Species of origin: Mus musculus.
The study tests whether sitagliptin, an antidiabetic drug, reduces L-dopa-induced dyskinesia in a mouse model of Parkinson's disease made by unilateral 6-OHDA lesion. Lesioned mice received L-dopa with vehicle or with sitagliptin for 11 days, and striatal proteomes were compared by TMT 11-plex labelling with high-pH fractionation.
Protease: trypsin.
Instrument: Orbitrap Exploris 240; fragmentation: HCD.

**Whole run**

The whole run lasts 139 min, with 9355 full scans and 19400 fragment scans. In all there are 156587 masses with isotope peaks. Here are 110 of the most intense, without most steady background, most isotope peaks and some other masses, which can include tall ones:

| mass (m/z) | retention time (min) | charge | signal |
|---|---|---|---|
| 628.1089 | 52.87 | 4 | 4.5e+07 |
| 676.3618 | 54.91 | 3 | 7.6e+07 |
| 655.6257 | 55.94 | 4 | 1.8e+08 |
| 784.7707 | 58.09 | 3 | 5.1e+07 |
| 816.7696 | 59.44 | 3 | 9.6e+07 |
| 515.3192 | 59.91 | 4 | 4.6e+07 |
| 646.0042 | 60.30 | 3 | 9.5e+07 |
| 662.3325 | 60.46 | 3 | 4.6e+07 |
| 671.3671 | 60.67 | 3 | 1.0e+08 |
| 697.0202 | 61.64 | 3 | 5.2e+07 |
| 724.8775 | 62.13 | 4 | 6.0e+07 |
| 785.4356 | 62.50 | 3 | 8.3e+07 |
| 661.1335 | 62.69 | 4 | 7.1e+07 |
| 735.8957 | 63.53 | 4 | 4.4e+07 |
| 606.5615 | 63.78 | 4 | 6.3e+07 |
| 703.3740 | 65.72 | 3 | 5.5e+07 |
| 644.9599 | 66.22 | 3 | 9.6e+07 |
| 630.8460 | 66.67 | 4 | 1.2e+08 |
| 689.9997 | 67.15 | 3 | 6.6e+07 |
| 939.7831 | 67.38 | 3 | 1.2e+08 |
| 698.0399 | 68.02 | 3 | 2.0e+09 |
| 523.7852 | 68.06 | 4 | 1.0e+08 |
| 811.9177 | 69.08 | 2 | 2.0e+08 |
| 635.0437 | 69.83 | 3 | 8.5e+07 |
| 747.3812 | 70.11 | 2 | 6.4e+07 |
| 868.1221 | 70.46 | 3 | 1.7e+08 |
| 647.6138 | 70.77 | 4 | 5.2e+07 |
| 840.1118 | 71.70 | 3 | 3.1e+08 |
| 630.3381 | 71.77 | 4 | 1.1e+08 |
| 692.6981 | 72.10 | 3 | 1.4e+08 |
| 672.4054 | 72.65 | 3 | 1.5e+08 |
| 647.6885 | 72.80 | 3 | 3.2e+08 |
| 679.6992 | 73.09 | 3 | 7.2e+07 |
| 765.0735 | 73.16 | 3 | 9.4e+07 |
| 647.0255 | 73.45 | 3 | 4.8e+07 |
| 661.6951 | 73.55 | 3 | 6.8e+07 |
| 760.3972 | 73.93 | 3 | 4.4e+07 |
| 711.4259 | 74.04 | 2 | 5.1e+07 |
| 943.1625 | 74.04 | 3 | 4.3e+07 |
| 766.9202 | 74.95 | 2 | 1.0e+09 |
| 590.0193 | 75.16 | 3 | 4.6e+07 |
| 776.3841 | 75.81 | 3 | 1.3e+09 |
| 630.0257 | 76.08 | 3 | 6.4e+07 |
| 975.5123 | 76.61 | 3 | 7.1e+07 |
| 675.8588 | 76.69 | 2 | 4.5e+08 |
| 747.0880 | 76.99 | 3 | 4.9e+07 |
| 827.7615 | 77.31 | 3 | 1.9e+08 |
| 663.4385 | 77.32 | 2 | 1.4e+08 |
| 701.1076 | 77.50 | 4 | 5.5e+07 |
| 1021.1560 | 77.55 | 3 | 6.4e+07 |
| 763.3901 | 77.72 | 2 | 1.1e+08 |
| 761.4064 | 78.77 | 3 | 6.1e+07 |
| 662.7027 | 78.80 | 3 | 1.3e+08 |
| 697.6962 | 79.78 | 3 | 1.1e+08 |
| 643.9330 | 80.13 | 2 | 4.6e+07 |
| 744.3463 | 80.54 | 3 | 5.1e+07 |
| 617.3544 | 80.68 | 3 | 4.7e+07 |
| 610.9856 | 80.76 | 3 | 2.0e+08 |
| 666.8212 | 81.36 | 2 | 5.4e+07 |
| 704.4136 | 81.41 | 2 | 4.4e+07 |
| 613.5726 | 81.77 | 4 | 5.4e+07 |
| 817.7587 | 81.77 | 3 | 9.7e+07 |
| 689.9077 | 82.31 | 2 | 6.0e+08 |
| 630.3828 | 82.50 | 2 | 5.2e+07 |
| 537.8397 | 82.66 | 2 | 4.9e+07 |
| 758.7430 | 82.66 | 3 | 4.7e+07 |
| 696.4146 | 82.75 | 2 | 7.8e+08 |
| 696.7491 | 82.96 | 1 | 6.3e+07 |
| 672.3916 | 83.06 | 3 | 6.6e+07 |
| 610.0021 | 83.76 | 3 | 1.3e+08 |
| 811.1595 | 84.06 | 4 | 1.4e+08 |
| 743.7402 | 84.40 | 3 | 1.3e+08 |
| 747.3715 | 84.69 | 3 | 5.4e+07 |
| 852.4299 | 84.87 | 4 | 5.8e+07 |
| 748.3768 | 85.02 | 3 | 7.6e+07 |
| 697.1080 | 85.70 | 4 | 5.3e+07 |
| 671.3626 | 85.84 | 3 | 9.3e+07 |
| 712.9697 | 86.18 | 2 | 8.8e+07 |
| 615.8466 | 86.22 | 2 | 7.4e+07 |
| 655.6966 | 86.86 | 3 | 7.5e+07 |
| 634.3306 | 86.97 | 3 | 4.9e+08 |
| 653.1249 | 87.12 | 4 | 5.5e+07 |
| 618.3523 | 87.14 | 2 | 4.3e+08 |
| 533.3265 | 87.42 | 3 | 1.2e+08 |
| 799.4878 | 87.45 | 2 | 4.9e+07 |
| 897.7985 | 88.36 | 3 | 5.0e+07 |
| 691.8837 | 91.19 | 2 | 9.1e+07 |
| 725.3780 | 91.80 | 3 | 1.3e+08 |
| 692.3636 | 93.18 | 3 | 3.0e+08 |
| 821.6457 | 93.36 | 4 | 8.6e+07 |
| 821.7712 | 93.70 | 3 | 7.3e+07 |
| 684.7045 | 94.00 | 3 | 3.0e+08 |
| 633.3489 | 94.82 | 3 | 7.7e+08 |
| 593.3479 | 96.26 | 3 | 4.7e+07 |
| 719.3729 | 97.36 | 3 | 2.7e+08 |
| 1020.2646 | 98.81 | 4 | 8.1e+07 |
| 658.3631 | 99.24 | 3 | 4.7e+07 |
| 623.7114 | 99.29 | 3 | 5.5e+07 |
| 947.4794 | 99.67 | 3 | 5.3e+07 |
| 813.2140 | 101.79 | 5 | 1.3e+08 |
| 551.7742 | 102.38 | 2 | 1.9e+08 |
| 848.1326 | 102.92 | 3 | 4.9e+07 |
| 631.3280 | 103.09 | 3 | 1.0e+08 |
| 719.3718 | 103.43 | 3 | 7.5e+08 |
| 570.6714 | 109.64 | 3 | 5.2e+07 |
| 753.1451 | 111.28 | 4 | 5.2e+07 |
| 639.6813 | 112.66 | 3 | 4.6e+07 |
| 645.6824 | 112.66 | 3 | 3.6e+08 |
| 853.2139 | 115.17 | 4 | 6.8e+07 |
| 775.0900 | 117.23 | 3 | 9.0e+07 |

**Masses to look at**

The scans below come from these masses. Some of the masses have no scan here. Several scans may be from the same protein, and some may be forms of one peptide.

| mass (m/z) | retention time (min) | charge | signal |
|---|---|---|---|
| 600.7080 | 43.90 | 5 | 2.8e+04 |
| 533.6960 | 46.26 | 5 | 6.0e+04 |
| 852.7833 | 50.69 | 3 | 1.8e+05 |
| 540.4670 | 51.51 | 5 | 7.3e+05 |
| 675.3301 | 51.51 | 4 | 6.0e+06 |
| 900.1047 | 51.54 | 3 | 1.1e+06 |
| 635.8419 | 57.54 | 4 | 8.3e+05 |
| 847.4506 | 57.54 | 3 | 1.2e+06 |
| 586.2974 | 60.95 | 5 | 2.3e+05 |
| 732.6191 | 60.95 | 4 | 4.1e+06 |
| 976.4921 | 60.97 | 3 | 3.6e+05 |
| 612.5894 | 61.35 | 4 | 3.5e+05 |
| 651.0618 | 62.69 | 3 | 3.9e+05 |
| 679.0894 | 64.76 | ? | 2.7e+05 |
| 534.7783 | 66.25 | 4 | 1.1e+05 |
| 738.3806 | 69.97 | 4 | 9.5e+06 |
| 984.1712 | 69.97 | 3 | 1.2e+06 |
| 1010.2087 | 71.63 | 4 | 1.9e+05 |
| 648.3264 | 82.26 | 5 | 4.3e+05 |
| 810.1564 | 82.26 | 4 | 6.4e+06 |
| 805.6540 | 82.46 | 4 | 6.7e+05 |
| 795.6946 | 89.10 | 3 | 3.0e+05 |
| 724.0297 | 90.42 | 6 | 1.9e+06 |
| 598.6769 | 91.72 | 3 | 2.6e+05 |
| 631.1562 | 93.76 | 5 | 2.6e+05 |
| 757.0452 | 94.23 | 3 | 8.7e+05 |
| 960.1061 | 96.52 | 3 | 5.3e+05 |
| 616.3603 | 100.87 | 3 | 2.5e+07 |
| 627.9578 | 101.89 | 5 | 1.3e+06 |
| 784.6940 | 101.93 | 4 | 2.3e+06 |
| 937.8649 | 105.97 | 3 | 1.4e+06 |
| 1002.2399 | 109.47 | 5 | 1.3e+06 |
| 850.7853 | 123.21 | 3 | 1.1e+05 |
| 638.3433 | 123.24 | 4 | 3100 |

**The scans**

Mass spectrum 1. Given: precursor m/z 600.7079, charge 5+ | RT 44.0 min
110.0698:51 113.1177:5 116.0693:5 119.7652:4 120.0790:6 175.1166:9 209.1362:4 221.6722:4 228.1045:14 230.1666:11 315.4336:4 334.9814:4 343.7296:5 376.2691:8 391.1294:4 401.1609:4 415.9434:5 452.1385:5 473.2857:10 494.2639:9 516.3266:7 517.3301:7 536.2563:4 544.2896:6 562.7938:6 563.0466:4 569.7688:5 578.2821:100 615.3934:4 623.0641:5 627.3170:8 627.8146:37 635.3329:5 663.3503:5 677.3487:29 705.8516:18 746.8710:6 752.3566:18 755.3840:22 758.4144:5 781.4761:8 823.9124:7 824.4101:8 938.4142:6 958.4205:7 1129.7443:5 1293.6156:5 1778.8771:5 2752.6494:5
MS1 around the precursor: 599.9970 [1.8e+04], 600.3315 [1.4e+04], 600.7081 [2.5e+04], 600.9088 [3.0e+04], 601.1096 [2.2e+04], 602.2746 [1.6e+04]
Assignment: [TMT6plex]-ERHPGSFDVVHVK[TMT6plex]DAN[Deamidated]GNSFATR
Confidence in the match: highly likely, 85%
Peaks accounted for:
immonium H 110.0698
immonium F 120.0790
y1 175.1166
intact tag 230.1666
internal-K[TMT6plex]D 473.2857
y4 494.2639
b8-17^2 569.7688
b8^2 578.2821
b9^2 627.8146
b3-17 635.3329
b10^2 677.3487
y11^2 705.8516
y12-17^2 746.8710
y7 752.3566
y12^2 755.3840
y13^2 823.9124
y13^2+i 824.4101
y9 938.4142

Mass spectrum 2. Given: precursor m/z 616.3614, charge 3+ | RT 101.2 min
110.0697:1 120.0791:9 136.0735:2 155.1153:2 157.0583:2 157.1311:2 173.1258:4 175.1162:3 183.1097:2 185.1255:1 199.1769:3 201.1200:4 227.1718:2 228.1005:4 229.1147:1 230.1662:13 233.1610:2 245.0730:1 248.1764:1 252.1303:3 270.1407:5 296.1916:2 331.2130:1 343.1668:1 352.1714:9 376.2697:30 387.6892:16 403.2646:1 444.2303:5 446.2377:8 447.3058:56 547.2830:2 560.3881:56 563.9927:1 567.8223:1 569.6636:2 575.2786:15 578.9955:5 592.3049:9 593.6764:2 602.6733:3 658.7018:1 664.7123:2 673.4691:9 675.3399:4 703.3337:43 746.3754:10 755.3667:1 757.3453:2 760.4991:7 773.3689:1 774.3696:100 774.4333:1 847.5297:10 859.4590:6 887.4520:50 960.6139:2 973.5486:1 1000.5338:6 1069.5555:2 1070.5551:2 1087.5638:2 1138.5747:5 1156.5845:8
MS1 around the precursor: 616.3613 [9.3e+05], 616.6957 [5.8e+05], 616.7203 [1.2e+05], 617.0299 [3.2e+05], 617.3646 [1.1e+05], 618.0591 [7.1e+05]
Assignment: [TMT6plex]-TDEQALLSSILAK[TMT6plex]
Confidence in the match: almost certain, 99%
Peaks accounted for:
internal-AL-28 157.1311
internal-LS-28 173.1258
internal-LS-18 183.1097
internal-AL 185.1255
internal-LL-28 199.1769
internal-LS 201.1200
internal-LL 227.1718
intact tag 230.1662
internal-DE 245.0730
b1 331.2130
y1 376.2697
b2 446.2377
y2 447.3058
a3 547.2830
y3 560.3881
b3 575.2786
y4 673.4691
a4 675.3399
b4 703.3337
a5 746.3754
b5-17 757.3453
y5 760.4991
b5 774.3696
y6 847.5297
a6 859.4590
b6 887.4520
y7 960.6139
b7 1000.5338
b8-18 1069.5555
b8-18+i 1070.5551
b8 1087.5638
b9-18 1156.5845

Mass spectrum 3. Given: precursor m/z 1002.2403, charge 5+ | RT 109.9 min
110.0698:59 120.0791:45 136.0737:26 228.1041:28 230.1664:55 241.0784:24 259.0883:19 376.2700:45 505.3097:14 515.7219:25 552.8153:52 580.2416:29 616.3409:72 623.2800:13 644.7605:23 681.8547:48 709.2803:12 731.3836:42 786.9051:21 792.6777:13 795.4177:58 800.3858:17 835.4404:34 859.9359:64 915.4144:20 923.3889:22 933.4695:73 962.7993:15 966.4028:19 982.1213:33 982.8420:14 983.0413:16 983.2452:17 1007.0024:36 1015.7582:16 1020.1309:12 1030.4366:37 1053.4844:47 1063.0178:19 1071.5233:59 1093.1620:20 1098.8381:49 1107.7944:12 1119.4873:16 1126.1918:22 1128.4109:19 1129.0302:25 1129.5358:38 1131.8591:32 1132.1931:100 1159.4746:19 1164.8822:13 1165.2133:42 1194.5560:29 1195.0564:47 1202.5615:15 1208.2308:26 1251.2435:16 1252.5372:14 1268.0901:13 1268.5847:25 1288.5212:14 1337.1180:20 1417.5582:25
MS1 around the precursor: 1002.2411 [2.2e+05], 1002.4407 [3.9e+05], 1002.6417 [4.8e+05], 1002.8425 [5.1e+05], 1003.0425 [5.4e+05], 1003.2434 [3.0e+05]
Assignment: not identified

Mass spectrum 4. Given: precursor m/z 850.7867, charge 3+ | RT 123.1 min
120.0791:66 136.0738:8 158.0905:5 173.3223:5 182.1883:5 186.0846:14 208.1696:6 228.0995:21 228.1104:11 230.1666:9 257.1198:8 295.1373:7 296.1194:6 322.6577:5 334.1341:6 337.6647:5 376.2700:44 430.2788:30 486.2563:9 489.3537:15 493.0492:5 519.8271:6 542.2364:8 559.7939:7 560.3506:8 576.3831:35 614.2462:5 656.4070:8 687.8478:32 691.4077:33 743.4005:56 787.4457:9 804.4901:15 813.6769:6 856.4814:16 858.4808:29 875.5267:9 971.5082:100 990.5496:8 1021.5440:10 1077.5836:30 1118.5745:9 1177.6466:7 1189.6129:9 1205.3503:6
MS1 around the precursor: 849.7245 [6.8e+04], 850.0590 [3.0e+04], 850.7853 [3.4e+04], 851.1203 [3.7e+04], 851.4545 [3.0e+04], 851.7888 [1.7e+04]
Assignment: [TMT6plex]-TVPTDIN[Deamidated]FANAVSDALDSLK[TMT6plex]
Confidence in the match: almost certain, 99%
Peaks accounted for:
immonium F 120.0791
internal-AN-28 158.0905
internal-AN 186.0846
intact tag 230.1666
internal-ANA 257.1198
internal-N[Deamidated]FA 334.1341
y1 376.2700
b2 430.2788
y2 489.3537
internal-PTDIN[Deamidated] 542.2364
y3 576.3831
y4 691.4077
b5 743.4005
y5 804.4901
b6 856.4814
y6 875.5267
b7 971.5082
y7 990.5496
y8 1077.5836
b8 1118.5745
b9 1189.6129

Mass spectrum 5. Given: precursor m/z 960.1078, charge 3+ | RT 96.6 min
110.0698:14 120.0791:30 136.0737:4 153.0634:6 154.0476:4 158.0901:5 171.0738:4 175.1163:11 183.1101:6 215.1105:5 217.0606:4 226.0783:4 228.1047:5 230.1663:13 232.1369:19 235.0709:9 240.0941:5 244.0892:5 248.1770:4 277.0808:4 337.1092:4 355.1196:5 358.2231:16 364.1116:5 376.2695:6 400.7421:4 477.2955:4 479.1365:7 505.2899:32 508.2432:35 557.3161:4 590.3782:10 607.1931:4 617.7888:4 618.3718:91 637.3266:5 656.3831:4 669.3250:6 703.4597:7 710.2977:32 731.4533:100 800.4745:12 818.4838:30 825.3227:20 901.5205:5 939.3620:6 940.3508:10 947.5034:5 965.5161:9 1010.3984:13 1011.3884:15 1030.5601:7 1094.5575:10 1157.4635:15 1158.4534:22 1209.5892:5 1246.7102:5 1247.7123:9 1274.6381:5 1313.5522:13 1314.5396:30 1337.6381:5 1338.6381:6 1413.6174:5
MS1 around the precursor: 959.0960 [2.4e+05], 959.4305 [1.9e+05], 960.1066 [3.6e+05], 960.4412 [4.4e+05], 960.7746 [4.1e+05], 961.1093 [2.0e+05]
Assignment: [TMT6plex]-QFLISM[Oxidation]ENEQVGVFAN[Deamidated]DSDFEGR
Confidence in the match: highly likely, 90%
Peaks accounted for:
immonium F 120.0791
y1-17 158.0901
y1 175.1163
y2-17 215.1105
internal-SM[Oxidation]-18 217.0606
internal-EN-18 226.0783
intact tag 230.1663
y2 232.1369
internal-SM[Oxidation] 235.0709
internal-EN 244.0892
internal-M[Oxidation]E 277.0808
b1 358.2231
internal-SM[Oxidation]E 364.1116
a2 477.2955
b2 505.2899
y4 508.2432
a3 590.3782
b3 618.3718
a4 703.4597
y6 710.2977
b4 731.4533
b5-18 800.4745
b5 818.4838
y7 825.3227
b6-64 901.5205
y8 940.3508
b6-18 947.5034
b6 965.5161
y9 1011.3884
b7-64 1030.5601
b7 1094.5575
y10 1158.4534
y12 1314.5396
b9 1337.6381
b9+i 1338.6381
y13 1413.6174

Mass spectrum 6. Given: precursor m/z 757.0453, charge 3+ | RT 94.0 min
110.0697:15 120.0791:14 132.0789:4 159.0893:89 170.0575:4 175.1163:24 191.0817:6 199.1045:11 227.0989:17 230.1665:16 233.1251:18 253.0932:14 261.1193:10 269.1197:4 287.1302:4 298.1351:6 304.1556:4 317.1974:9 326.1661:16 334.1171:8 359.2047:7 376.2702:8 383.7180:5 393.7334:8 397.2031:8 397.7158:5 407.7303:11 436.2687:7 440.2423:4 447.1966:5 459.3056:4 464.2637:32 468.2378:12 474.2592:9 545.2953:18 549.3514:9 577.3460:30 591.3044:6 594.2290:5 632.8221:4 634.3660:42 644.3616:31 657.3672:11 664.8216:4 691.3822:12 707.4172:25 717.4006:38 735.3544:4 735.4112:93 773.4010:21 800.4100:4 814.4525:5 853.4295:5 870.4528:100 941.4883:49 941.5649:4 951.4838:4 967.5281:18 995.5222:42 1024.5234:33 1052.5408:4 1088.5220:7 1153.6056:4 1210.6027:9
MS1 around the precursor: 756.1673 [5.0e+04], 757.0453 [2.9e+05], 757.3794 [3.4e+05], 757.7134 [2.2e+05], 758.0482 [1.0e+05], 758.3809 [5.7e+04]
Assignment: [TMT6plex]-SFIGTPYWM[Oxidation]APEVAAVER
Confidence in the match: almost certain, 99%
Peaks accounted for:
immonium F 120.0791
immonium W 159.0893
y1 175.1163
internal-TP 199.1045
internal-PE 227.0989
intact tag 230.1665
internal-PY-28 233.1251
internal-PY 261.1193
y2-17 287.1302
internal-APE 298.1351
y2 304.1556
b1 317.1974
internal-PEV 326.1661
internal-WM[Oxidation] 334.1171
internal-APEV 397.2031
a2 436.2687
internal-PYW 447.1966
b2 464.2637
internal-PEVAA 468.2378
y4 474.2592
y5 545.2953
a3 549.3514
b3 577.3460
internal-PYWM[Oxidation] 594.2290
b4 634.3660
y6 644.3616
a5 707.4172
b5-18 717.4006
b5 735.4112
y7 773.4010
b6-18 814.4525
y8-17 853.4295
y8 870.4528
y9 941.4883
a7 967.5281
b7 995.5222
y10-64 1024.5234
y10 1088.5220
y11-64 1210.6027

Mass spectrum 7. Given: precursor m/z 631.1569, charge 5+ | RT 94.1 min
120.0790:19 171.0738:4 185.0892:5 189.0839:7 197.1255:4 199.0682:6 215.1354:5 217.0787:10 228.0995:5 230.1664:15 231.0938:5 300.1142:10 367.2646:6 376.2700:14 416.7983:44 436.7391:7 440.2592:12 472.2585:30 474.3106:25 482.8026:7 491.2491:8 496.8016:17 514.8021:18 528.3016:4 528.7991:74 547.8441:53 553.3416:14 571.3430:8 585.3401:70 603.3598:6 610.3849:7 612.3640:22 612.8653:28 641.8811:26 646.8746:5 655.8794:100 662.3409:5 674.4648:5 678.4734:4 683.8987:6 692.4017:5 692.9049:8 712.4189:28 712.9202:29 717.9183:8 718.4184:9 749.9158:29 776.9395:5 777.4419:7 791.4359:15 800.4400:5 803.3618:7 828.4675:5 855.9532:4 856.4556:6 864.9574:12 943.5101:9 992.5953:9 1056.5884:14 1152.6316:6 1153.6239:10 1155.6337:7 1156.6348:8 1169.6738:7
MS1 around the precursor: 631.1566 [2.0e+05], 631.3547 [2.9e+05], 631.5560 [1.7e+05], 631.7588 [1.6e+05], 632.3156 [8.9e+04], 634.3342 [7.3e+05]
Assignment: [TMT6plex]-RM[Oxidation]EPIAIIITDTEISEFDVK[TMT6plex]K[TMT6plex]
Confidence in the match: almost certain, 99%
Peaks accounted for:
immonium F 120.0790
internal-TD-28 189.0839
internal-IT-18 197.1255
internal-TD-18 199.0682
internal-IT 215.1354
internal-TD 217.0787
intact tag 230.1664
internal-TE 231.0938
y2^2 367.2646
y1 376.2700
y3^2 416.7983
b5^2 436.7391
b6^2 472.2585
y4^2 474.3106
b7^2 528.7991
y5^2 547.8441
b8^2 585.3401
y6-18^2 603.3598
y6^2 612.3640
y6^2+i 612.8653
b9^2 641.8811
y7-18^2 646.8746
y7^2 655.8794
b3 662.3409
b10^2 692.4017
b10^2+i 692.9049
y8^2 712.4189
y8^2+i 712.9202
b11^2 749.9158
y9^2 776.9395
y9^2+i 777.4419
b12-18^2 791.4359
b12^2 800.4400
b13-18^2 855.9532
b13-18^2+i 856.4556
b13^2 864.9574
b6 943.5101
b7-64 992.5953
b7 1056.5884
b8 1169.6738

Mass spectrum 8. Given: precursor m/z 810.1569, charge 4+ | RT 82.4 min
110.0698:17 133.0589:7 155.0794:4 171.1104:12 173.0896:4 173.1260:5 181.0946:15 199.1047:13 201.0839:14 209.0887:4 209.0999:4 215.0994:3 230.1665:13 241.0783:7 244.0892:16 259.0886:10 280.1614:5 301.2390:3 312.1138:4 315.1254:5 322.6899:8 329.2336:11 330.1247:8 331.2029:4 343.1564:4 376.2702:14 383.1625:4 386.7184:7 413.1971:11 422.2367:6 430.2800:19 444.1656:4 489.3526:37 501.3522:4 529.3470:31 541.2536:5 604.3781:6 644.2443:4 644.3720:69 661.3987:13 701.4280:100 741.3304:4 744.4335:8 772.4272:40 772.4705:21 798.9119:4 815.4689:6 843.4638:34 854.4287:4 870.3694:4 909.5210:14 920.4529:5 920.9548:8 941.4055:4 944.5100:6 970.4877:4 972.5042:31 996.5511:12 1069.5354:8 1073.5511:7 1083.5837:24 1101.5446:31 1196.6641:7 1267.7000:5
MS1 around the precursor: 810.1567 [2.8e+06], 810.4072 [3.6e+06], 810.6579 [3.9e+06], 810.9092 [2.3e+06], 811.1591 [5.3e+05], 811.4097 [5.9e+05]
Assignment: [TMT6plex]-VTVDQAEEPTVDQAEEAISSHAPDLK[TMT6plex]
Confidence in the match: almost certain, 99%
Peaks accounted for:
immonium H 110.0698
internal-PT-28 171.1104
internal-AE-28 173.0896
internal-PT-18 181.0946
internal-PT 199.1047
internal-AE 201.0839
internal-HA 209.0999
internal-VD 215.0994
intact tag 230.1665
internal-EE-18 241.0783
internal-DQ 244.0892
internal-EE 259.0886
a1 301.2390
internal-AEE-18 312.1138
internal-DQA 315.1254
b1 329.2336
internal-AEE 330.1247
internal-VDQ 343.1564
y1 376.2702
internal-SSHA 383.1625
internal-PTVD 413.1971
b2 430.2800
internal-DQAE 444.1656
y2 489.3526
a3 501.3522
b3 529.3470
internal-PTVDQ 541.2536
y3 604.3781
b4 644.3720
y4 701.4280
a5 744.4335
b5 772.4272
y5 772.4705
y13^2 798.9119
a6 815.4689
b6 843.4638
y14-17^2 854.4287
y6 909.5210
y15^2 920.4529
y15^2+i 920.9548
a7 944.5100
b7 972.5042
y7 996.5511
a8 1073.5511
y8 1083.5837
b8 1101.5446
y9 1196.6641
y10 1267.7000

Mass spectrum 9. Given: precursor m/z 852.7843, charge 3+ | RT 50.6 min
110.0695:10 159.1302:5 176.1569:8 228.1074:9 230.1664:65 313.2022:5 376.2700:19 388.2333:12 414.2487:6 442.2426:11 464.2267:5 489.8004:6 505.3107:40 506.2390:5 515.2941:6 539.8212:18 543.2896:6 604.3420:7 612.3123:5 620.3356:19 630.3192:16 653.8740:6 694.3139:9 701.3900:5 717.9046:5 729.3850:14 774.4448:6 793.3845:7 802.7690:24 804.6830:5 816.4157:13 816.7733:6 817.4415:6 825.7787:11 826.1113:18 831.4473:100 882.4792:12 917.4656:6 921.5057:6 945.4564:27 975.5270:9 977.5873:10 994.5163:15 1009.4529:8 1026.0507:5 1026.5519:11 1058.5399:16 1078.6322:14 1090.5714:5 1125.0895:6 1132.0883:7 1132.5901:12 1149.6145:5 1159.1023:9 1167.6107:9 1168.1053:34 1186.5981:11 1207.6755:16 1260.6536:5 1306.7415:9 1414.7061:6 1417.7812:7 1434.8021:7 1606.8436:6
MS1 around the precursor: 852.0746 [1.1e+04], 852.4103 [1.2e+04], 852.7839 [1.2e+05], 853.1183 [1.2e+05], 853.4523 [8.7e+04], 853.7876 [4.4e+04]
Assignment: [TMT6plex]-M[Oxidation]ETSVSEIQVETK[TMT6plex]DEK[TMT6plex]
Confidence in the match: almost certain, 99%
Peaks accounted for:
intact tag 230.1664
y1 376.2700
b2-64 442.2426
y2 505.3107
b2 506.2390
y5^2 539.8212
b3-64 543.2896
y6^2 604.3420
y3 620.3356
b4-64 630.3192
y7^2 653.8740
b4 694.3139
y8^2 717.9046
b5-64 729.3850
y9^2 774.4448
b5 793.3845
b6-64 816.4157
parent-64^3 831.4473
y11^2 882.4792
b7-64 945.4564
y13^2 975.5270
y4 977.5873
b7 1009.4529
y14^2 1026.0507
y14^2+i 1026.5519
b8-64 1058.5399
y5 1078.6322
y15^2 1090.5714
b9-64 1186.5981
y6 1207.6755
y7 1306.7415
b11-64 1414.7061
y8-17 1417.7812
y8 1434.8021

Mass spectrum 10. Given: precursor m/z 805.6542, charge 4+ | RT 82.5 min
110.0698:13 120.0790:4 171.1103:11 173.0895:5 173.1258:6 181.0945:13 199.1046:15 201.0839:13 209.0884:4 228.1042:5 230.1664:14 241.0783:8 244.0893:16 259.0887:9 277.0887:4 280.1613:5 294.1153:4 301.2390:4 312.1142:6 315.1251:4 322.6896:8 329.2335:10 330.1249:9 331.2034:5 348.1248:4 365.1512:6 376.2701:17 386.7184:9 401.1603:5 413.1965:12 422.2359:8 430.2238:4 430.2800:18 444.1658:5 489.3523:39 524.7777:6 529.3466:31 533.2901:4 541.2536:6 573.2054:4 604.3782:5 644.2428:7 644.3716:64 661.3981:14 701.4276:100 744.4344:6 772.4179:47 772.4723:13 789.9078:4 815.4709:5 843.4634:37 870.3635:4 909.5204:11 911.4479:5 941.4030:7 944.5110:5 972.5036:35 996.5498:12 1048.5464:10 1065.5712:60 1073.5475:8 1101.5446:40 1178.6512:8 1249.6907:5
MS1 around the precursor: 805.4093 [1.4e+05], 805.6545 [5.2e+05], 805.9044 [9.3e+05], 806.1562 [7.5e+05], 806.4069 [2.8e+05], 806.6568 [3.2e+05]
Relative to scan 8, the neutral mass is about 18.01 Da lighter. Shared peaks include that scan's b7, b8, y1, y2, y3, y4, y6 and y7. Shifted by that mass, divided by the ion's charge: that scan's y8 to 1065.5712, y9 to 1178.6512, y10 to 1249.6907, y13^2 to 789.9078, y15^2 to 911.4479.
Assignment: [TMT6plex]-VTVDQAEEPTVDQAEEAIS[Dehydrated]SHAPDLK[TMT6plex]
Confidence in the match: highly likely, 85%
Peaks accounted for:
immonium H 110.0698
internal-PT-28 171.1103
internal-AE-28 173.0895
internal-PT-18 181.0945
internal-PT 199.1046
internal-AE 201.0839
intact tag 230.1664
internal-EE-18 241.0783
internal-DQ 244.0893
internal-EE 259.0887
internal-S[Dehydrated]SH 294.1153
a1 301.2390
internal-AEE-18 312.1142
internal-DQA 315.1251
b1 329.2335
internal-AEE 330.1249
internal-S[Dehydrated]SHA 365.1512
y1 376.2701
internal-AEEA 401.1603
internal-PTVD 413.1965
b2 430.2800
internal-DQAE 444.1658
y2 489.3523
y8-17^2 524.7777
b3 529.3466
y8^2 533.2901
internal-PTVDQ 541.2536
y3 604.3782
b4 644.3716
y4 701.4276
y13^2 789.9078
a6 815.4709
b6 843.4634
y6 909.5204
y15^2 911.4479
a7 944.5110
b7 972.5036
y7 996.5498
y8-17 1048.5464
y8 1065.5712
a8 1073.5475
b8 1101.5446
y9 1178.6512
y10 1249.6907

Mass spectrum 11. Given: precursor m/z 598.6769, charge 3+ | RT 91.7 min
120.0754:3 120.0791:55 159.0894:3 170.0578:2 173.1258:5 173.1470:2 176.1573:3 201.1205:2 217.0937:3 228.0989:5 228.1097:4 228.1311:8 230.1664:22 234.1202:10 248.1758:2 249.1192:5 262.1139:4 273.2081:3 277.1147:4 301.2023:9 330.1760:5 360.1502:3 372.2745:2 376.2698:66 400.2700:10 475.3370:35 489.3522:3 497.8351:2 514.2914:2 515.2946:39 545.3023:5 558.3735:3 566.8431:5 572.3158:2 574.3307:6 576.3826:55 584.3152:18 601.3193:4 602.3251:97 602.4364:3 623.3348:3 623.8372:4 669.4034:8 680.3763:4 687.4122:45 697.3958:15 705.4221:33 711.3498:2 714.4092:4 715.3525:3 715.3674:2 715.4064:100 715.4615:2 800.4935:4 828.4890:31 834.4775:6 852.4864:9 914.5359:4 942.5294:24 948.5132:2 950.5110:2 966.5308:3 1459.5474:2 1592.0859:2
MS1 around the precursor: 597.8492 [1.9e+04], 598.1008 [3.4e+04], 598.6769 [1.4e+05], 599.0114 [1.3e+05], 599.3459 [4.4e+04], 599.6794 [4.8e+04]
Assignment: [TMT6plex]-AVDSLLNFETVK[TMT6plex]
Confidence in the match: almost certain, 99%
Peaks accounted for:
immonium F 120.0791
internal-SL-28 173.1258
internal-SL 201.1205
internal-LN 228.1311
intact tag 230.1664
internal-NF-28 234.1202
internal-FE-28 249.1192
internal-NF 262.1139
a1 273.2081
internal-FE 277.1147
b1 301.2023
a2 372.2745
y1 376.2698
b2 400.2700
y2 475.3370
b3 515.2946
y3-18 558.3735
a4 574.3307
y3 576.3826
b4-18 584.3152
b4 602.3251
y4-18 687.4122
b5-18 697.3958
y4 705.4221
b5 715.4064
a6 800.4935
b6 828.4890
y5-18 834.4775
y5 852.4864
a7 914.5359
b7 942.5294
y6-18 948.5132
y6 966.5308

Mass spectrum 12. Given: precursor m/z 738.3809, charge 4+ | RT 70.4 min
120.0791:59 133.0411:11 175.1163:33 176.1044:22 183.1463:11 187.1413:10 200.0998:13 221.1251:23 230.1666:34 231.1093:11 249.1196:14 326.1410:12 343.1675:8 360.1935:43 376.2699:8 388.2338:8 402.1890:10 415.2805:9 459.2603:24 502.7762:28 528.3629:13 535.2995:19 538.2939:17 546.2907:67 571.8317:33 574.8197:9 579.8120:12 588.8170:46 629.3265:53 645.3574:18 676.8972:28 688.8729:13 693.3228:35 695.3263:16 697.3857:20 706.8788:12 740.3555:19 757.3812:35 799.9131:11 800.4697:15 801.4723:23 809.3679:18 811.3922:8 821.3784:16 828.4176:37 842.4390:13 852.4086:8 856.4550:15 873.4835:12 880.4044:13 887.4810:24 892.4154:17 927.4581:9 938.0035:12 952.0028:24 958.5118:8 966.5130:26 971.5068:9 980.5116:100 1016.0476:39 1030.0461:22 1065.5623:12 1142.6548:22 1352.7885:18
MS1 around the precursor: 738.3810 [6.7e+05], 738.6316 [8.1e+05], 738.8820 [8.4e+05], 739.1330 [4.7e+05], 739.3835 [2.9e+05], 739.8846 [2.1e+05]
Assignment: [TMT6plex]-GTFC[Carbamidomethyl]NAC[Carbamidomethyl]TTNELPLPSSIK[TMT6plex]PER
Confidence in the match: highly likely, 90%
Peaks accounted for:
immonium F 120.0791
immonium C(cam) 133.0411
y1 175.1163
intact tag 230.1666
b2 388.2338
b3 535.2995
y8^2 571.8317
y10^2 676.8972
b4 695.3263
b5 809.3679
a6 852.4086
b6 880.4044
y8 1142.6548
y10 1352.7885

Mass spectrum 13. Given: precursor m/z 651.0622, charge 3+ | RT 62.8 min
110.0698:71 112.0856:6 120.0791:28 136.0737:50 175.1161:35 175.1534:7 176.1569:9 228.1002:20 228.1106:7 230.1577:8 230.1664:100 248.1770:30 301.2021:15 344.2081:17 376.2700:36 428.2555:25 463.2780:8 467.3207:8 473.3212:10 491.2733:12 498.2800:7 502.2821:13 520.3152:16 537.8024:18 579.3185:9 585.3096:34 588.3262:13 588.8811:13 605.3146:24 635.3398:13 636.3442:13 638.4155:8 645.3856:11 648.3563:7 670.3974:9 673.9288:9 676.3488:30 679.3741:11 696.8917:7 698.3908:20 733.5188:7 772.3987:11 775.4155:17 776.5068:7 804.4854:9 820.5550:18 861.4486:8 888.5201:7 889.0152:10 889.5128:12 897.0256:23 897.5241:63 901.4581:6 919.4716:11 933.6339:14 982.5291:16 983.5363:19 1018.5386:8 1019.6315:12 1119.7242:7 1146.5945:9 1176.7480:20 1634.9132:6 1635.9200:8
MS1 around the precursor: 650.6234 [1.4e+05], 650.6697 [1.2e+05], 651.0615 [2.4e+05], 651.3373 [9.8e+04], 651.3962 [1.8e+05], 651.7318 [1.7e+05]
Assignment: [TMT6plex]-NFNAVGSVLSK[TMT6plex]K[TMT6plex]
Confidence in the match: almost certain, 99%
Peaks accounted for:
immonium F 120.0791
intact tag 230.1664
b1 344.2081
y1 376.2700
a2 463.2780
y4^2 467.3207
b2 491.2733
y7^2 588.8811
b3 605.3146
y8^2 638.4155
parent-17^3 645.3856
a4 648.3563
y9^2 673.9288
b4 676.3488
y2 733.5188
b5 775.4155
y11^2 804.4854
y3 820.5550
b7-18 901.4581
b7 919.4716
y4 933.6339
b8 1018.5386
y6 1119.7242
y7 1176.7480

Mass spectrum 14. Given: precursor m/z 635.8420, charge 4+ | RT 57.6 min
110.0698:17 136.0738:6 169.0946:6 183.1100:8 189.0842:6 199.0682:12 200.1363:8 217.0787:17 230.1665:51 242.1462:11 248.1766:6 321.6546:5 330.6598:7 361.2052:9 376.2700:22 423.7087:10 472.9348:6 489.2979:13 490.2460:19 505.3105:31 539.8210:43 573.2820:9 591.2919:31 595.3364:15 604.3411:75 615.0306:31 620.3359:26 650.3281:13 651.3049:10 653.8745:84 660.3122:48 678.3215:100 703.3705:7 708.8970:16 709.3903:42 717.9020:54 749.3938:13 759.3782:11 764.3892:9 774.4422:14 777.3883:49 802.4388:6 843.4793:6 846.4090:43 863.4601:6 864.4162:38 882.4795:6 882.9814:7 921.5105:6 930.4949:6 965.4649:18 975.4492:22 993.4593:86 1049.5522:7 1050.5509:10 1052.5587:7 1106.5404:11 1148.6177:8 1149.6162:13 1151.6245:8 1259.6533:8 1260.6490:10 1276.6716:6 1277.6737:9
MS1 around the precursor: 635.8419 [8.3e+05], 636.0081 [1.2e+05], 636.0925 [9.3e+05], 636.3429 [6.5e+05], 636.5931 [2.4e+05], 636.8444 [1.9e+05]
Relative to scan 9, the neutral mass is about 15.99 Da lighter. Shared peaks include scan 9's y2, y3, y5^2, y6^2, y7^2, y8^2, y9^2 and y11^2. Shifted by that mass: scan 9's b2 to 490.2460, b4 to 678.3215, b5 to 777.3883, b7 to 993.4593.
Assignment: [TMT6plex]-METSVSEIQVETK[TMT6plex]DEK[TMT6plex]
Confidence in the match: almost certain, 99%
Peaks accounted for:
internal-TS 189.0842
internal-SE-18 199.0682
internal-SE 217.0787
intact tag 230.1665
internal-IQ 242.1462
b1 361.2052
y1 376.2700
y4^2 489.2979
b2 490.2460
y2 505.3105
y5^2 539.8210
b3-18 573.2820
b3 591.2919
y6-18^2 595.3364
y6^2 604.3411
y3 620.3359
a4 650.3281
y7^2 653.8745
b4-18 660.3122
b4 678.3215
internal-ETK[TMT6plex]D 703.3705
y8-18^2 708.8970
y8-17^2 709.3903
y8^2 717.9020
a5 749.3938
b5-18 759.3782
y9^2 774.4422
b5 777.3883
b6-18 846.4090
b6 864.4162
y11^2 882.4795
y11^2+i 882.9814
a7 965.4649
b7-18 975.4492
b7 993.4593
b8 1106.5404

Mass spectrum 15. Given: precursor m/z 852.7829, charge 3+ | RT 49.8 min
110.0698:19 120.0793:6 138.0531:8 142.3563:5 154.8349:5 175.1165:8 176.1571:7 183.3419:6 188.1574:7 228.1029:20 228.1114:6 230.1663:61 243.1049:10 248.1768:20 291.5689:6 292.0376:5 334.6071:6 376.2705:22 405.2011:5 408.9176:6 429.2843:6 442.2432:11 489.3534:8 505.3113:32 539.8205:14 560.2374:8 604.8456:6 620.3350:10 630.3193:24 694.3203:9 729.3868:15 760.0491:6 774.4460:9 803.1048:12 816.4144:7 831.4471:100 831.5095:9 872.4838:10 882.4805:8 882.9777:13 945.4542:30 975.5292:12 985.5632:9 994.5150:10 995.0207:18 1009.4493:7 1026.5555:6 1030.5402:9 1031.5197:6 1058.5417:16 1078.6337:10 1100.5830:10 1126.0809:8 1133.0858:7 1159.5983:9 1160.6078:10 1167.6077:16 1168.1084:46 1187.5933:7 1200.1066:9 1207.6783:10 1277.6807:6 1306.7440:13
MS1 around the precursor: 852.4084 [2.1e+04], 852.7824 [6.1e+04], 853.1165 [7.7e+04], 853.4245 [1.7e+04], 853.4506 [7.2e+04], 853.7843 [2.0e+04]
The same precursor as scan 9. The peaks in common include scan 9's y3, y5, y5^2, y6, y7, y9^2, y11^2 and y13^2.
Assignment: [TMT6plex]-M[Oxidation]ETSVSEIQVETK[TMT6plex]DEK[TMT6plex]
Confidence in the match: almost certain, 99%
Peaks accounted for:
intact tag 230.1663
y1 376.2705
b2-64 442.2432
y2 505.3113
y5^2 539.8205
y3 620.3350
b4-64 630.3193
b4 694.3203
b5-64 729.3868
y9^2 774.4460
b6-64 816.4144
parent-64^3 831.4471
y11^2 882.4805
y11^2+i 882.9777
b7-64 945.4542
y13^2 975.5292
b7 1009.4493
b8-64 1058.5417
y5 1078.6337
y6 1207.6783
y7 1306.7440

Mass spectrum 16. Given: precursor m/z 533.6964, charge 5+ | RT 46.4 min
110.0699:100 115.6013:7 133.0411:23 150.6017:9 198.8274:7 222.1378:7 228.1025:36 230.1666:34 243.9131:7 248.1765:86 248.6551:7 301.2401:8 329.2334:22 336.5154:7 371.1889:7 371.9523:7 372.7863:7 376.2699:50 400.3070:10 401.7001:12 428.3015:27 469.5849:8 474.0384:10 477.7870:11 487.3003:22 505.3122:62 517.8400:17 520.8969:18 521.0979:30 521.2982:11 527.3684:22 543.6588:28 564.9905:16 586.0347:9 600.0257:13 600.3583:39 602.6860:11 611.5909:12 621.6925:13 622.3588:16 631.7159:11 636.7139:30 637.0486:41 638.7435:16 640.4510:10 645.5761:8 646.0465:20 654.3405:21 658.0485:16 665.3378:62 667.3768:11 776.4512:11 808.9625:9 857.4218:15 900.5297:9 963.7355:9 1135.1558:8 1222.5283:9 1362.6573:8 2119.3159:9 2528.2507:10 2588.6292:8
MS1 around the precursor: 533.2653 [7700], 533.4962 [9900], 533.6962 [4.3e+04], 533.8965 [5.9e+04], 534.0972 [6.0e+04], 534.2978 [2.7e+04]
Assignment: not identified

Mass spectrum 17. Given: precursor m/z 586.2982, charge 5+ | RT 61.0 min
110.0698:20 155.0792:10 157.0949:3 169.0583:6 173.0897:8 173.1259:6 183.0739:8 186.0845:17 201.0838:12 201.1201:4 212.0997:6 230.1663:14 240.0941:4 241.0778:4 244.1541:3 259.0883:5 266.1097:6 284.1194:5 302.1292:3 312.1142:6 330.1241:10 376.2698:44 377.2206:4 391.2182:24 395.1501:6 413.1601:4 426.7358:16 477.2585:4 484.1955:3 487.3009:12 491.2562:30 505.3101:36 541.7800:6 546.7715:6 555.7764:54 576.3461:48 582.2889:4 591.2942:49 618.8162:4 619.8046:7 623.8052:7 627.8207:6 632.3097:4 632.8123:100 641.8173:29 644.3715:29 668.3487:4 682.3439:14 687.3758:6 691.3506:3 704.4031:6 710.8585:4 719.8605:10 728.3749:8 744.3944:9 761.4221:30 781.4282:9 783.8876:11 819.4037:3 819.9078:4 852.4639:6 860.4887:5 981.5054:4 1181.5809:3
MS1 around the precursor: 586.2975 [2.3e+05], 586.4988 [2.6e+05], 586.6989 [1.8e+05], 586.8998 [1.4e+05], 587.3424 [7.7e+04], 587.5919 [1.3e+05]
Assignment: [TMT6plex]-VTVDHAEEATVGQAEEATVGQAEK[TMT6plex]
Confidence in the match: almost certain, 99%
Peaks accounted for:
immonium H 110.0698
internal-AT-18 155.0792
internal-VG 157.0949
internal-AT 173.0897
internal-TV-28 173.1259
internal-AE-18 183.0739
internal-GQ 186.0845
internal-AE 201.0838
internal-TV 201.1201
intact tag 230.1663
internal-EE-18 241.0778
y2-18^2 244.1541
internal-EE 259.0883
internal-EAT-18 284.1194
internal-EAT 302.1292
internal-AEE-18 312.1142
internal-AEE 330.1241
y1 376.2698
b5^2 391.2182
b6^2 426.7358
y2-18 487.3009
b7^2 491.2562
y2 505.3101
b8-18^2 546.7715
b8^2 555.7764
y3 576.3461
b9-18^2 582.2889
b9^2 591.2942
b10-18^2 632.8123
b10^2 641.8173
b4 644.3715
b11-18^2 682.3439
y4-17 687.3758
b11^2 691.3506
y4 704.4031
b12-18^2 710.8585
b12^2 719.8605
y5-17 744.3944
y5 761.4221
b5 781.4282
b13^2 783.8876
b14^2 819.4037
b14^2+i 819.9078
b6 852.4639
y6 860.4887
b7 981.5054
b9 1181.5809

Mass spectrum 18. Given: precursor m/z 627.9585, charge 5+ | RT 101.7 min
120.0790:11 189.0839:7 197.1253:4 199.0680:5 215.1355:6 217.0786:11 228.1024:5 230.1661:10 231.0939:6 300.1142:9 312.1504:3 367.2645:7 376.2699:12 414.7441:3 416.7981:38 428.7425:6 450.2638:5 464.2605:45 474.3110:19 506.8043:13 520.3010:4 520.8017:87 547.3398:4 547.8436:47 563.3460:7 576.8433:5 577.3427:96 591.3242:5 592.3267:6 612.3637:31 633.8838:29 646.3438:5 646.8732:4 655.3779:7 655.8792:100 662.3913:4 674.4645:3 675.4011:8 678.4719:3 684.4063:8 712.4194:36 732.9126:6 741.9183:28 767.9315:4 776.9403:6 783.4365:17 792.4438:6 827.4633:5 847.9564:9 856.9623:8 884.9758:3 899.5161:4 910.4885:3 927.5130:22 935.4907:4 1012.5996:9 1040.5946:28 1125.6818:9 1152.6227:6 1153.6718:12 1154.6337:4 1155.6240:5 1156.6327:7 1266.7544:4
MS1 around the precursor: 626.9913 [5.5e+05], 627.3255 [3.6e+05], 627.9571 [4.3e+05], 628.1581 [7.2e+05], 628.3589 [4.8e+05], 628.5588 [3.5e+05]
Against scan 7, this peptide measures about 15.99 Da lighter. Recurring here: that scan's y2^2, y3^2, y4^2, y5^2, y6^2, y7^2, y8^2 and y9^2. Moved by the same mass, divided by the ion's charge: scan 7's b3 to 646.3438, b5^2 to 428.7425, b6 to 927.5130, b6^2 to 464.2605, b7 to 1040.5946.
Assignment: [TMT6plex]-RMEPIAIIITDTEISEFDVK[TMT6plex]K[TMT6plex]
Confidence in the match: almost certain, 99%
Peaks accounted for:
immonium F 120.0790
internal-TD-28 189.0839
internal-IT-18 197.1253
internal-TD-18 199.0680
internal-IT 215.1355
internal-TD 217.0786
intact tag 230.1661
internal-TE 231.0939
y2^2 367.2645
y1 376.2699
y3^2 416.7981
b5^2 428.7425
b6^2 464.2605
y4^2 474.3110
b7^2 520.8017
y5^2 547.8436
b8^2 577.3427
y6^2 612.3637
b9^2 633.8838
b3 646.3438
y7-18^2 646.8732
y7^2 655.8792
b10-18^2 675.4011
b10^2 684.4063
y8^2 712.4194
b11-18^2 732.9126
b11^2 741.9183
y9-18^2 767.9315
y9^2 776.9403
b12-18^2 783.4365
b12^2 792.4438
y10^2 827.4633
b13-18^2 847.9564
b13^2 856.9623
y11^2 884.9758
a6 899.5161
b6-17 910.4885
b6 927.5130
y12^2 935.4907
a7 1012.5996
b7 1040.5946
a8 1125.6818
b8 1153.6718
b9 1266.7544

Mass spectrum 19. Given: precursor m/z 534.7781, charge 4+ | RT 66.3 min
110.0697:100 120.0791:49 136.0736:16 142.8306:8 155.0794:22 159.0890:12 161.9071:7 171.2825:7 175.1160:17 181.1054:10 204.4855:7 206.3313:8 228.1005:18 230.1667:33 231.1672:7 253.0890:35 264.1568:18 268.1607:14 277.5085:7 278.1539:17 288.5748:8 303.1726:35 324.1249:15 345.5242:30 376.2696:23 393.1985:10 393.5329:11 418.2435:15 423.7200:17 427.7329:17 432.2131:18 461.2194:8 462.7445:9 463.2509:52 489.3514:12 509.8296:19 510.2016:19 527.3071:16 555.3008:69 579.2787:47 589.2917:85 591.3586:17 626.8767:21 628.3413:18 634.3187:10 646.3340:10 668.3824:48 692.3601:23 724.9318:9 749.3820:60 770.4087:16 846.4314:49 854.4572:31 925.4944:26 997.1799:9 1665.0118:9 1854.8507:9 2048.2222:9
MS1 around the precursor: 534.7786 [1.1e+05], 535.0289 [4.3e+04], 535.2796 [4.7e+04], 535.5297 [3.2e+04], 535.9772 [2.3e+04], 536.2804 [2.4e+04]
Assignment: [TMT6plex]-STHIWAHDLPGLFEQR
Confidence in the match: almost certain, 99%
Peaks accounted for:
immonium H 110.0697
immonium F 120.0791
internal-PG 155.0794
immonium W 159.0890
y1 175.1160
intact tag 230.1667
internal-HD 253.0890
internal-LPG 268.1607
b3^2 278.1539
y2 303.1726
internal-AHD 324.1249
b8^3 393.1985
b8^3+i 393.5329
b2 418.2435
y7^2 423.7200
b5^2 427.7329
y3 432.2131
b6^2 463.2509
internal-WAHD 510.2016
a3 527.3071
b3 555.3008
y4 579.2787
b8^2 589.2917
b4 668.3824
y5 692.3601
y6 749.3820
b12-18^2 770.4087
y7 846.4314
b5 854.4572
b6 925.4944

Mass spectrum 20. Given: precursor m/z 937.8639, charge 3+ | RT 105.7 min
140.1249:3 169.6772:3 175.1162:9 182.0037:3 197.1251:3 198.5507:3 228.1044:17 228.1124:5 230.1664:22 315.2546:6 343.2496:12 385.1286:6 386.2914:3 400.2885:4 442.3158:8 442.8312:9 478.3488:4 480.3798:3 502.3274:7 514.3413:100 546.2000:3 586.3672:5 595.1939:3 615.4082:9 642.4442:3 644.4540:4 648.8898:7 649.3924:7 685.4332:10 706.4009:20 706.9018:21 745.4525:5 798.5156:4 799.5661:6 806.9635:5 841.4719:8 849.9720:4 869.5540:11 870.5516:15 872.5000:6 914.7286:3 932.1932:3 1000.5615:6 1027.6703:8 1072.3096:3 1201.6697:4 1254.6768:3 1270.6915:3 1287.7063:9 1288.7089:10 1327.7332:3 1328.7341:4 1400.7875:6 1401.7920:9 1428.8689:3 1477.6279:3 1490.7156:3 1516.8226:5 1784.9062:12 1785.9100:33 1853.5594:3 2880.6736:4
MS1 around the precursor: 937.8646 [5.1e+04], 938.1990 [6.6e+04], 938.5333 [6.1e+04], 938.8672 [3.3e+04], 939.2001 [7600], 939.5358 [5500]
Assignment: [TMT6plex]-IVK[TMT6plex]LDPGDDISSLQQEITILR
Confidence in the match: almost certain, 99%
Peaks accounted for:
y1 175.1162
intact tag 230.1664
a1 315.2546
b1 343.2496
internal-DPGD 385.1286
b3^2 400.2885
b2 442.3158
y4 502.3274
b5^2 514.3413
internal-K[TMT6plex]LD 586.3672
y5 615.4082
b8^2 648.8898
b8^2+i 649.3924
internal-VK[TMT6plex]LD 685.4332
b9^2 706.4009
b9^2+i 706.9018
b3 799.5661
b12^2 849.9720
y7 872.5000
parent-17^3 932.1932
y8 1000.5615
b5 1027.6703
y11-17 1270.6915
y11 1287.7063
y11+i 1288.7089
y12 1400.7875
y12+i 1401.7920
y16 1784.9062

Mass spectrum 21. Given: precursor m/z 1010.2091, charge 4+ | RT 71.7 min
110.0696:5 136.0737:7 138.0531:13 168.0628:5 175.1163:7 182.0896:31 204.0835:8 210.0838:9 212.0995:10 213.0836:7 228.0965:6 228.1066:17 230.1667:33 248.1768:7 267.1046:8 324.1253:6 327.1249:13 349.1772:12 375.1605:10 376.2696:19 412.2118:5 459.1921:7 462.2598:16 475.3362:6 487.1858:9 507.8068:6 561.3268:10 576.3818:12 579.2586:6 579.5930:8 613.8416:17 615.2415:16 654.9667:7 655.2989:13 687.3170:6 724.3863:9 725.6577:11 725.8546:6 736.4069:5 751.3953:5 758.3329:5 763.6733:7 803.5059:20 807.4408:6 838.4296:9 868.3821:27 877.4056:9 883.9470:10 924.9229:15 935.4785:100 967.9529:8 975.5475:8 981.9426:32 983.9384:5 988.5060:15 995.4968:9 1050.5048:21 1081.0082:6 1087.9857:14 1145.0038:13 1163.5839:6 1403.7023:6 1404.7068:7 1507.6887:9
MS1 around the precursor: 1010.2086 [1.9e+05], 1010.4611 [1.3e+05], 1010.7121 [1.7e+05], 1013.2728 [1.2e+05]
Assignment: not identified

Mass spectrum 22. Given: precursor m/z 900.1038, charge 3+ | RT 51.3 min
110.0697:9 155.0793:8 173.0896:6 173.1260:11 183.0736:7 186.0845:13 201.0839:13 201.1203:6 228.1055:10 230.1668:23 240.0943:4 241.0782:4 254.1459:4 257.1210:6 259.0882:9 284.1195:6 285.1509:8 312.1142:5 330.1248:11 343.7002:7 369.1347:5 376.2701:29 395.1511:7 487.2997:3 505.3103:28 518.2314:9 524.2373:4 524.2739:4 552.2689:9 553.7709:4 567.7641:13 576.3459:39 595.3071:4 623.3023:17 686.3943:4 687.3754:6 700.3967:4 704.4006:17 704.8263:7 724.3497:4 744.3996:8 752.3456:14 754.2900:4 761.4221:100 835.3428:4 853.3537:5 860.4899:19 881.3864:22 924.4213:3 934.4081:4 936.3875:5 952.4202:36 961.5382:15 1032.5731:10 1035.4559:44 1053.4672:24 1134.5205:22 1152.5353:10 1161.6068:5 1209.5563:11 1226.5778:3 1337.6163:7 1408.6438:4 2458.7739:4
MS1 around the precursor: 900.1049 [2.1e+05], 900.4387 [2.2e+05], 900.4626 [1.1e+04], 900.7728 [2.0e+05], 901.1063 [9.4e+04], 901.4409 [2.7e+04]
Compared with scan 17, the neutral mass is about 229.17 Da lighter. Shared peaks include scan 17's y1, y2, y3, y4, y5 and y6. Shifted by that mass, divided by the ion's charge: scan 17's b5 to 552.2689, b6 to 623.3023, b7 to 752.3456, b9 to 952.4202, b14^2 to 704.8263.
Assignment: VTVDHAEEATVGQAEEATVGQAEK[TMT6plex]
Confidence in the match: almost certain, 99%
Peaks accounted for:
immonium H 110.0697
internal-AT-18 155.0793
internal-AT 173.0896
a2 173.1260
internal-AE-18 183.0736
internal-GQ 186.0845
internal-AE 201.0839
b2 201.1203
intact tag 230.1668
internal-EE-18 241.0782
internal-GQA 257.1210
internal-EE 259.0882
internal-VGQ 285.1509
internal-AEE-18 312.1142
internal-AEE 330.1248
y4-18^2 343.7002
y1 376.2701
y2-18 487.2997
y2 505.3103
b10-18^2 518.2314
a5 524.2739
b5 552.2689
b11-18^2 567.7641
y3 576.3459
a6 595.3071
b6 623.3023
y4-18 686.3943
y4-17 687.3754
y4 704.4006
b14^2 704.8263
a7 724.3497
y5-17 744.3996
b7 752.3456
y5 761.4221
y6 860.4899
b8 881.3864
a9 924.4213
b9-18 934.4081
b9 952.4202
y7 961.5382
y8 1032.5731
b10-18 1035.4559
b10 1053.4672
b11-18 1134.5205
b11 1152.5353
y9 1161.6068
b12 1209.5563
b13 1337.6163
b14 1408.6438

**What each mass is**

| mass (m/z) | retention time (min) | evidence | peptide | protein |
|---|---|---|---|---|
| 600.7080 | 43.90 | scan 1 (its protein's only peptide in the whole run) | [TMT6plex]-ERHPGSFDVVHVK[TMT6plex]DAN[Deamidated]GNSFATR | Rps4x (rests on one peptide) |
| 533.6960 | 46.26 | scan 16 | unassigned | - |
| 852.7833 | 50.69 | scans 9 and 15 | [TMT6plex]-M[Oxidation]ETSVSEIQVETK[TMT6plex]DEK[TMT6plex] | Akap5 |
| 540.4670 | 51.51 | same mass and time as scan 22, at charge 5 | VTVDHAEEATVGQAEEATVGQAEK[TMT6plex] | Akap5 |
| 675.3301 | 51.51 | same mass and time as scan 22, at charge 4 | VTVDHAEEATVGQAEEATVGQAEK[TMT6plex] | Akap5 |
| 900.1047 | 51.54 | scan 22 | VTVDHAEEATVGQAEEATVGQAEK[TMT6plex] | Akap5 |
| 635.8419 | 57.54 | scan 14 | [TMT6plex]-METSVSEIQVETK[TMT6plex]DEK[TMT6plex] | Akap5 |
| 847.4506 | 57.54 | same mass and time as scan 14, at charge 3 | [TMT6plex]-METSVSEIQVETK[TMT6plex]DEK[TMT6plex] | Akap5 |
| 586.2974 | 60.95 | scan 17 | [TMT6plex]-VTVDHAEEATVGQAEEATVGQAEK[TMT6plex] | Akap5 |
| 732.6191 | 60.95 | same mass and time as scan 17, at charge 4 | [TMT6plex]-VTVDHAEEATVGQAEEATVGQAEK[TMT6plex] | Akap5 |
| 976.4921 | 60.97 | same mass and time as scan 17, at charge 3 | [TMT6plex]-VTVDHAEEATVGQAEEATVGQAEK[TMT6plex] | Akap5 |
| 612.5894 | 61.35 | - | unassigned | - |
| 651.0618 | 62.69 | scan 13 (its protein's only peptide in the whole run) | [TMT6plex]-NFNAVGSVLSK[TMT6plex]K[TMT6plex] | Vps33a (rests on one peptide) |
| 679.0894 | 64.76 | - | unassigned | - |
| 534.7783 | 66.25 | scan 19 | [TMT6plex]-STHIWAHDLPGLFEQR | Map4k2 |
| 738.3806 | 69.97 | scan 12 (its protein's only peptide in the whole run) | [TMT6plex]-GTFC[Carbamidomethyl]NAC[Carbamidomethyl]TTNELPLPSSIK[TMT6plex]PER | Rufy3 (or a close relative) (rests on one peptide) |
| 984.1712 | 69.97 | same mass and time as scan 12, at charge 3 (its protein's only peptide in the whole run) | [TMT6plex]-GTFC[Carbamidomethyl]NAC[Carbamidomethyl]TTNELPLPSSIK[TMT6plex]PER | Rufy3 (or a close relative) (rests on one peptide) |
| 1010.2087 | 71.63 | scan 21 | unassigned | - |
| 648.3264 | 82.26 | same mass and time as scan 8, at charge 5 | [TMT6plex]-VTVDQAEEPTVDQAEEAISSHAPDLK[TMT6plex] | Akap5 |
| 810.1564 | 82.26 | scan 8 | [TMT6plex]-VTVDQAEEPTVDQAEEAISSHAPDLK[TMT6plex] | Akap5 |
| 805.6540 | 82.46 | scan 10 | [TMT6plex]-VTVDQAEEPTVDQAEEAIS[Dehydrated]SHAPDLK[TMT6plex] | Akap5 |
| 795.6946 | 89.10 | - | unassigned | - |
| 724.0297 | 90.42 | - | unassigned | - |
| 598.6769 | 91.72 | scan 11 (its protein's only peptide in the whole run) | [TMT6plex]-AVDSLLNFETVK[TMT6plex] | Abcb6 (rests on one peptide) |
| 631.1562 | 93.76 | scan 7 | [TMT6plex]-RM[Oxidation]EPIAIIITDTEISEFDVK[TMT6plex]K[TMT6plex] | Akap5 |
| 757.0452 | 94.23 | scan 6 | [TMT6plex]-SFIGTPYWM[Oxidation]APEVAAVER | Map4k2 (or a close relative) |
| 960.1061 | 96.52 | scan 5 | [TMT6plex]-QFLISM[Oxidation]ENEQVGVFAN[Deamidated]DSDFEGR | Akap5 |
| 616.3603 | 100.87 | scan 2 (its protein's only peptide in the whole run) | [TMT6plex]-TDEQALLSSILAK[TMT6plex] | Lamtor1 (rests on one peptide) |
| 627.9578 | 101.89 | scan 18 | [TMT6plex]-RMEPIAIIITDTEISEFDVK[TMT6plex]K[TMT6plex] | Akap5 |
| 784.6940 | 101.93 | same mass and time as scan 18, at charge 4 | [TMT6plex]-RMEPIAIIITDTEISEFDVK[TMT6plex]K[TMT6plex] | Akap5 |
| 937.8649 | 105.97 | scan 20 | [TMT6plex]-IVK[TMT6plex]LDPGDDISSLQQEITILR | Map4k2 |
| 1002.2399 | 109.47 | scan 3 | unassigned | - |
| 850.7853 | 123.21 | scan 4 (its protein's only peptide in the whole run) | [TMT6plex]-TVPTDIN[Deamidated]FANAVSDALDSLK[TMT6plex] | Enpp6 (rests on one peptide) |
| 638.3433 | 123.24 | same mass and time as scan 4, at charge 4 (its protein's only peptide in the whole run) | [TMT6plex]-TVPTDIN[Deamidated]FANAVSDALDSLK[TMT6plex] | Enpp6 (rests on one peptide) |

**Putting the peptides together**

- Scans 5, 7, 8, 9, 10, 14, 15, 17, 18 and 22: 5 peptides of A-kinase anchor protein 5 (Akap5, D3YVF0). These scans cover residues 1-16, 539-562, 611-636, 652-672 and 679-701 of its 745 residues.
- Scans 6, 19 and 20: 3 peptides of Mitogen-activated protein kinase kinase kinase kinase 2 (Map4k2, Q61161). These scans cover residues 46-66, 170-187 and 548-563 of its 821 residues. 1 of the peptides could also come from a close relative.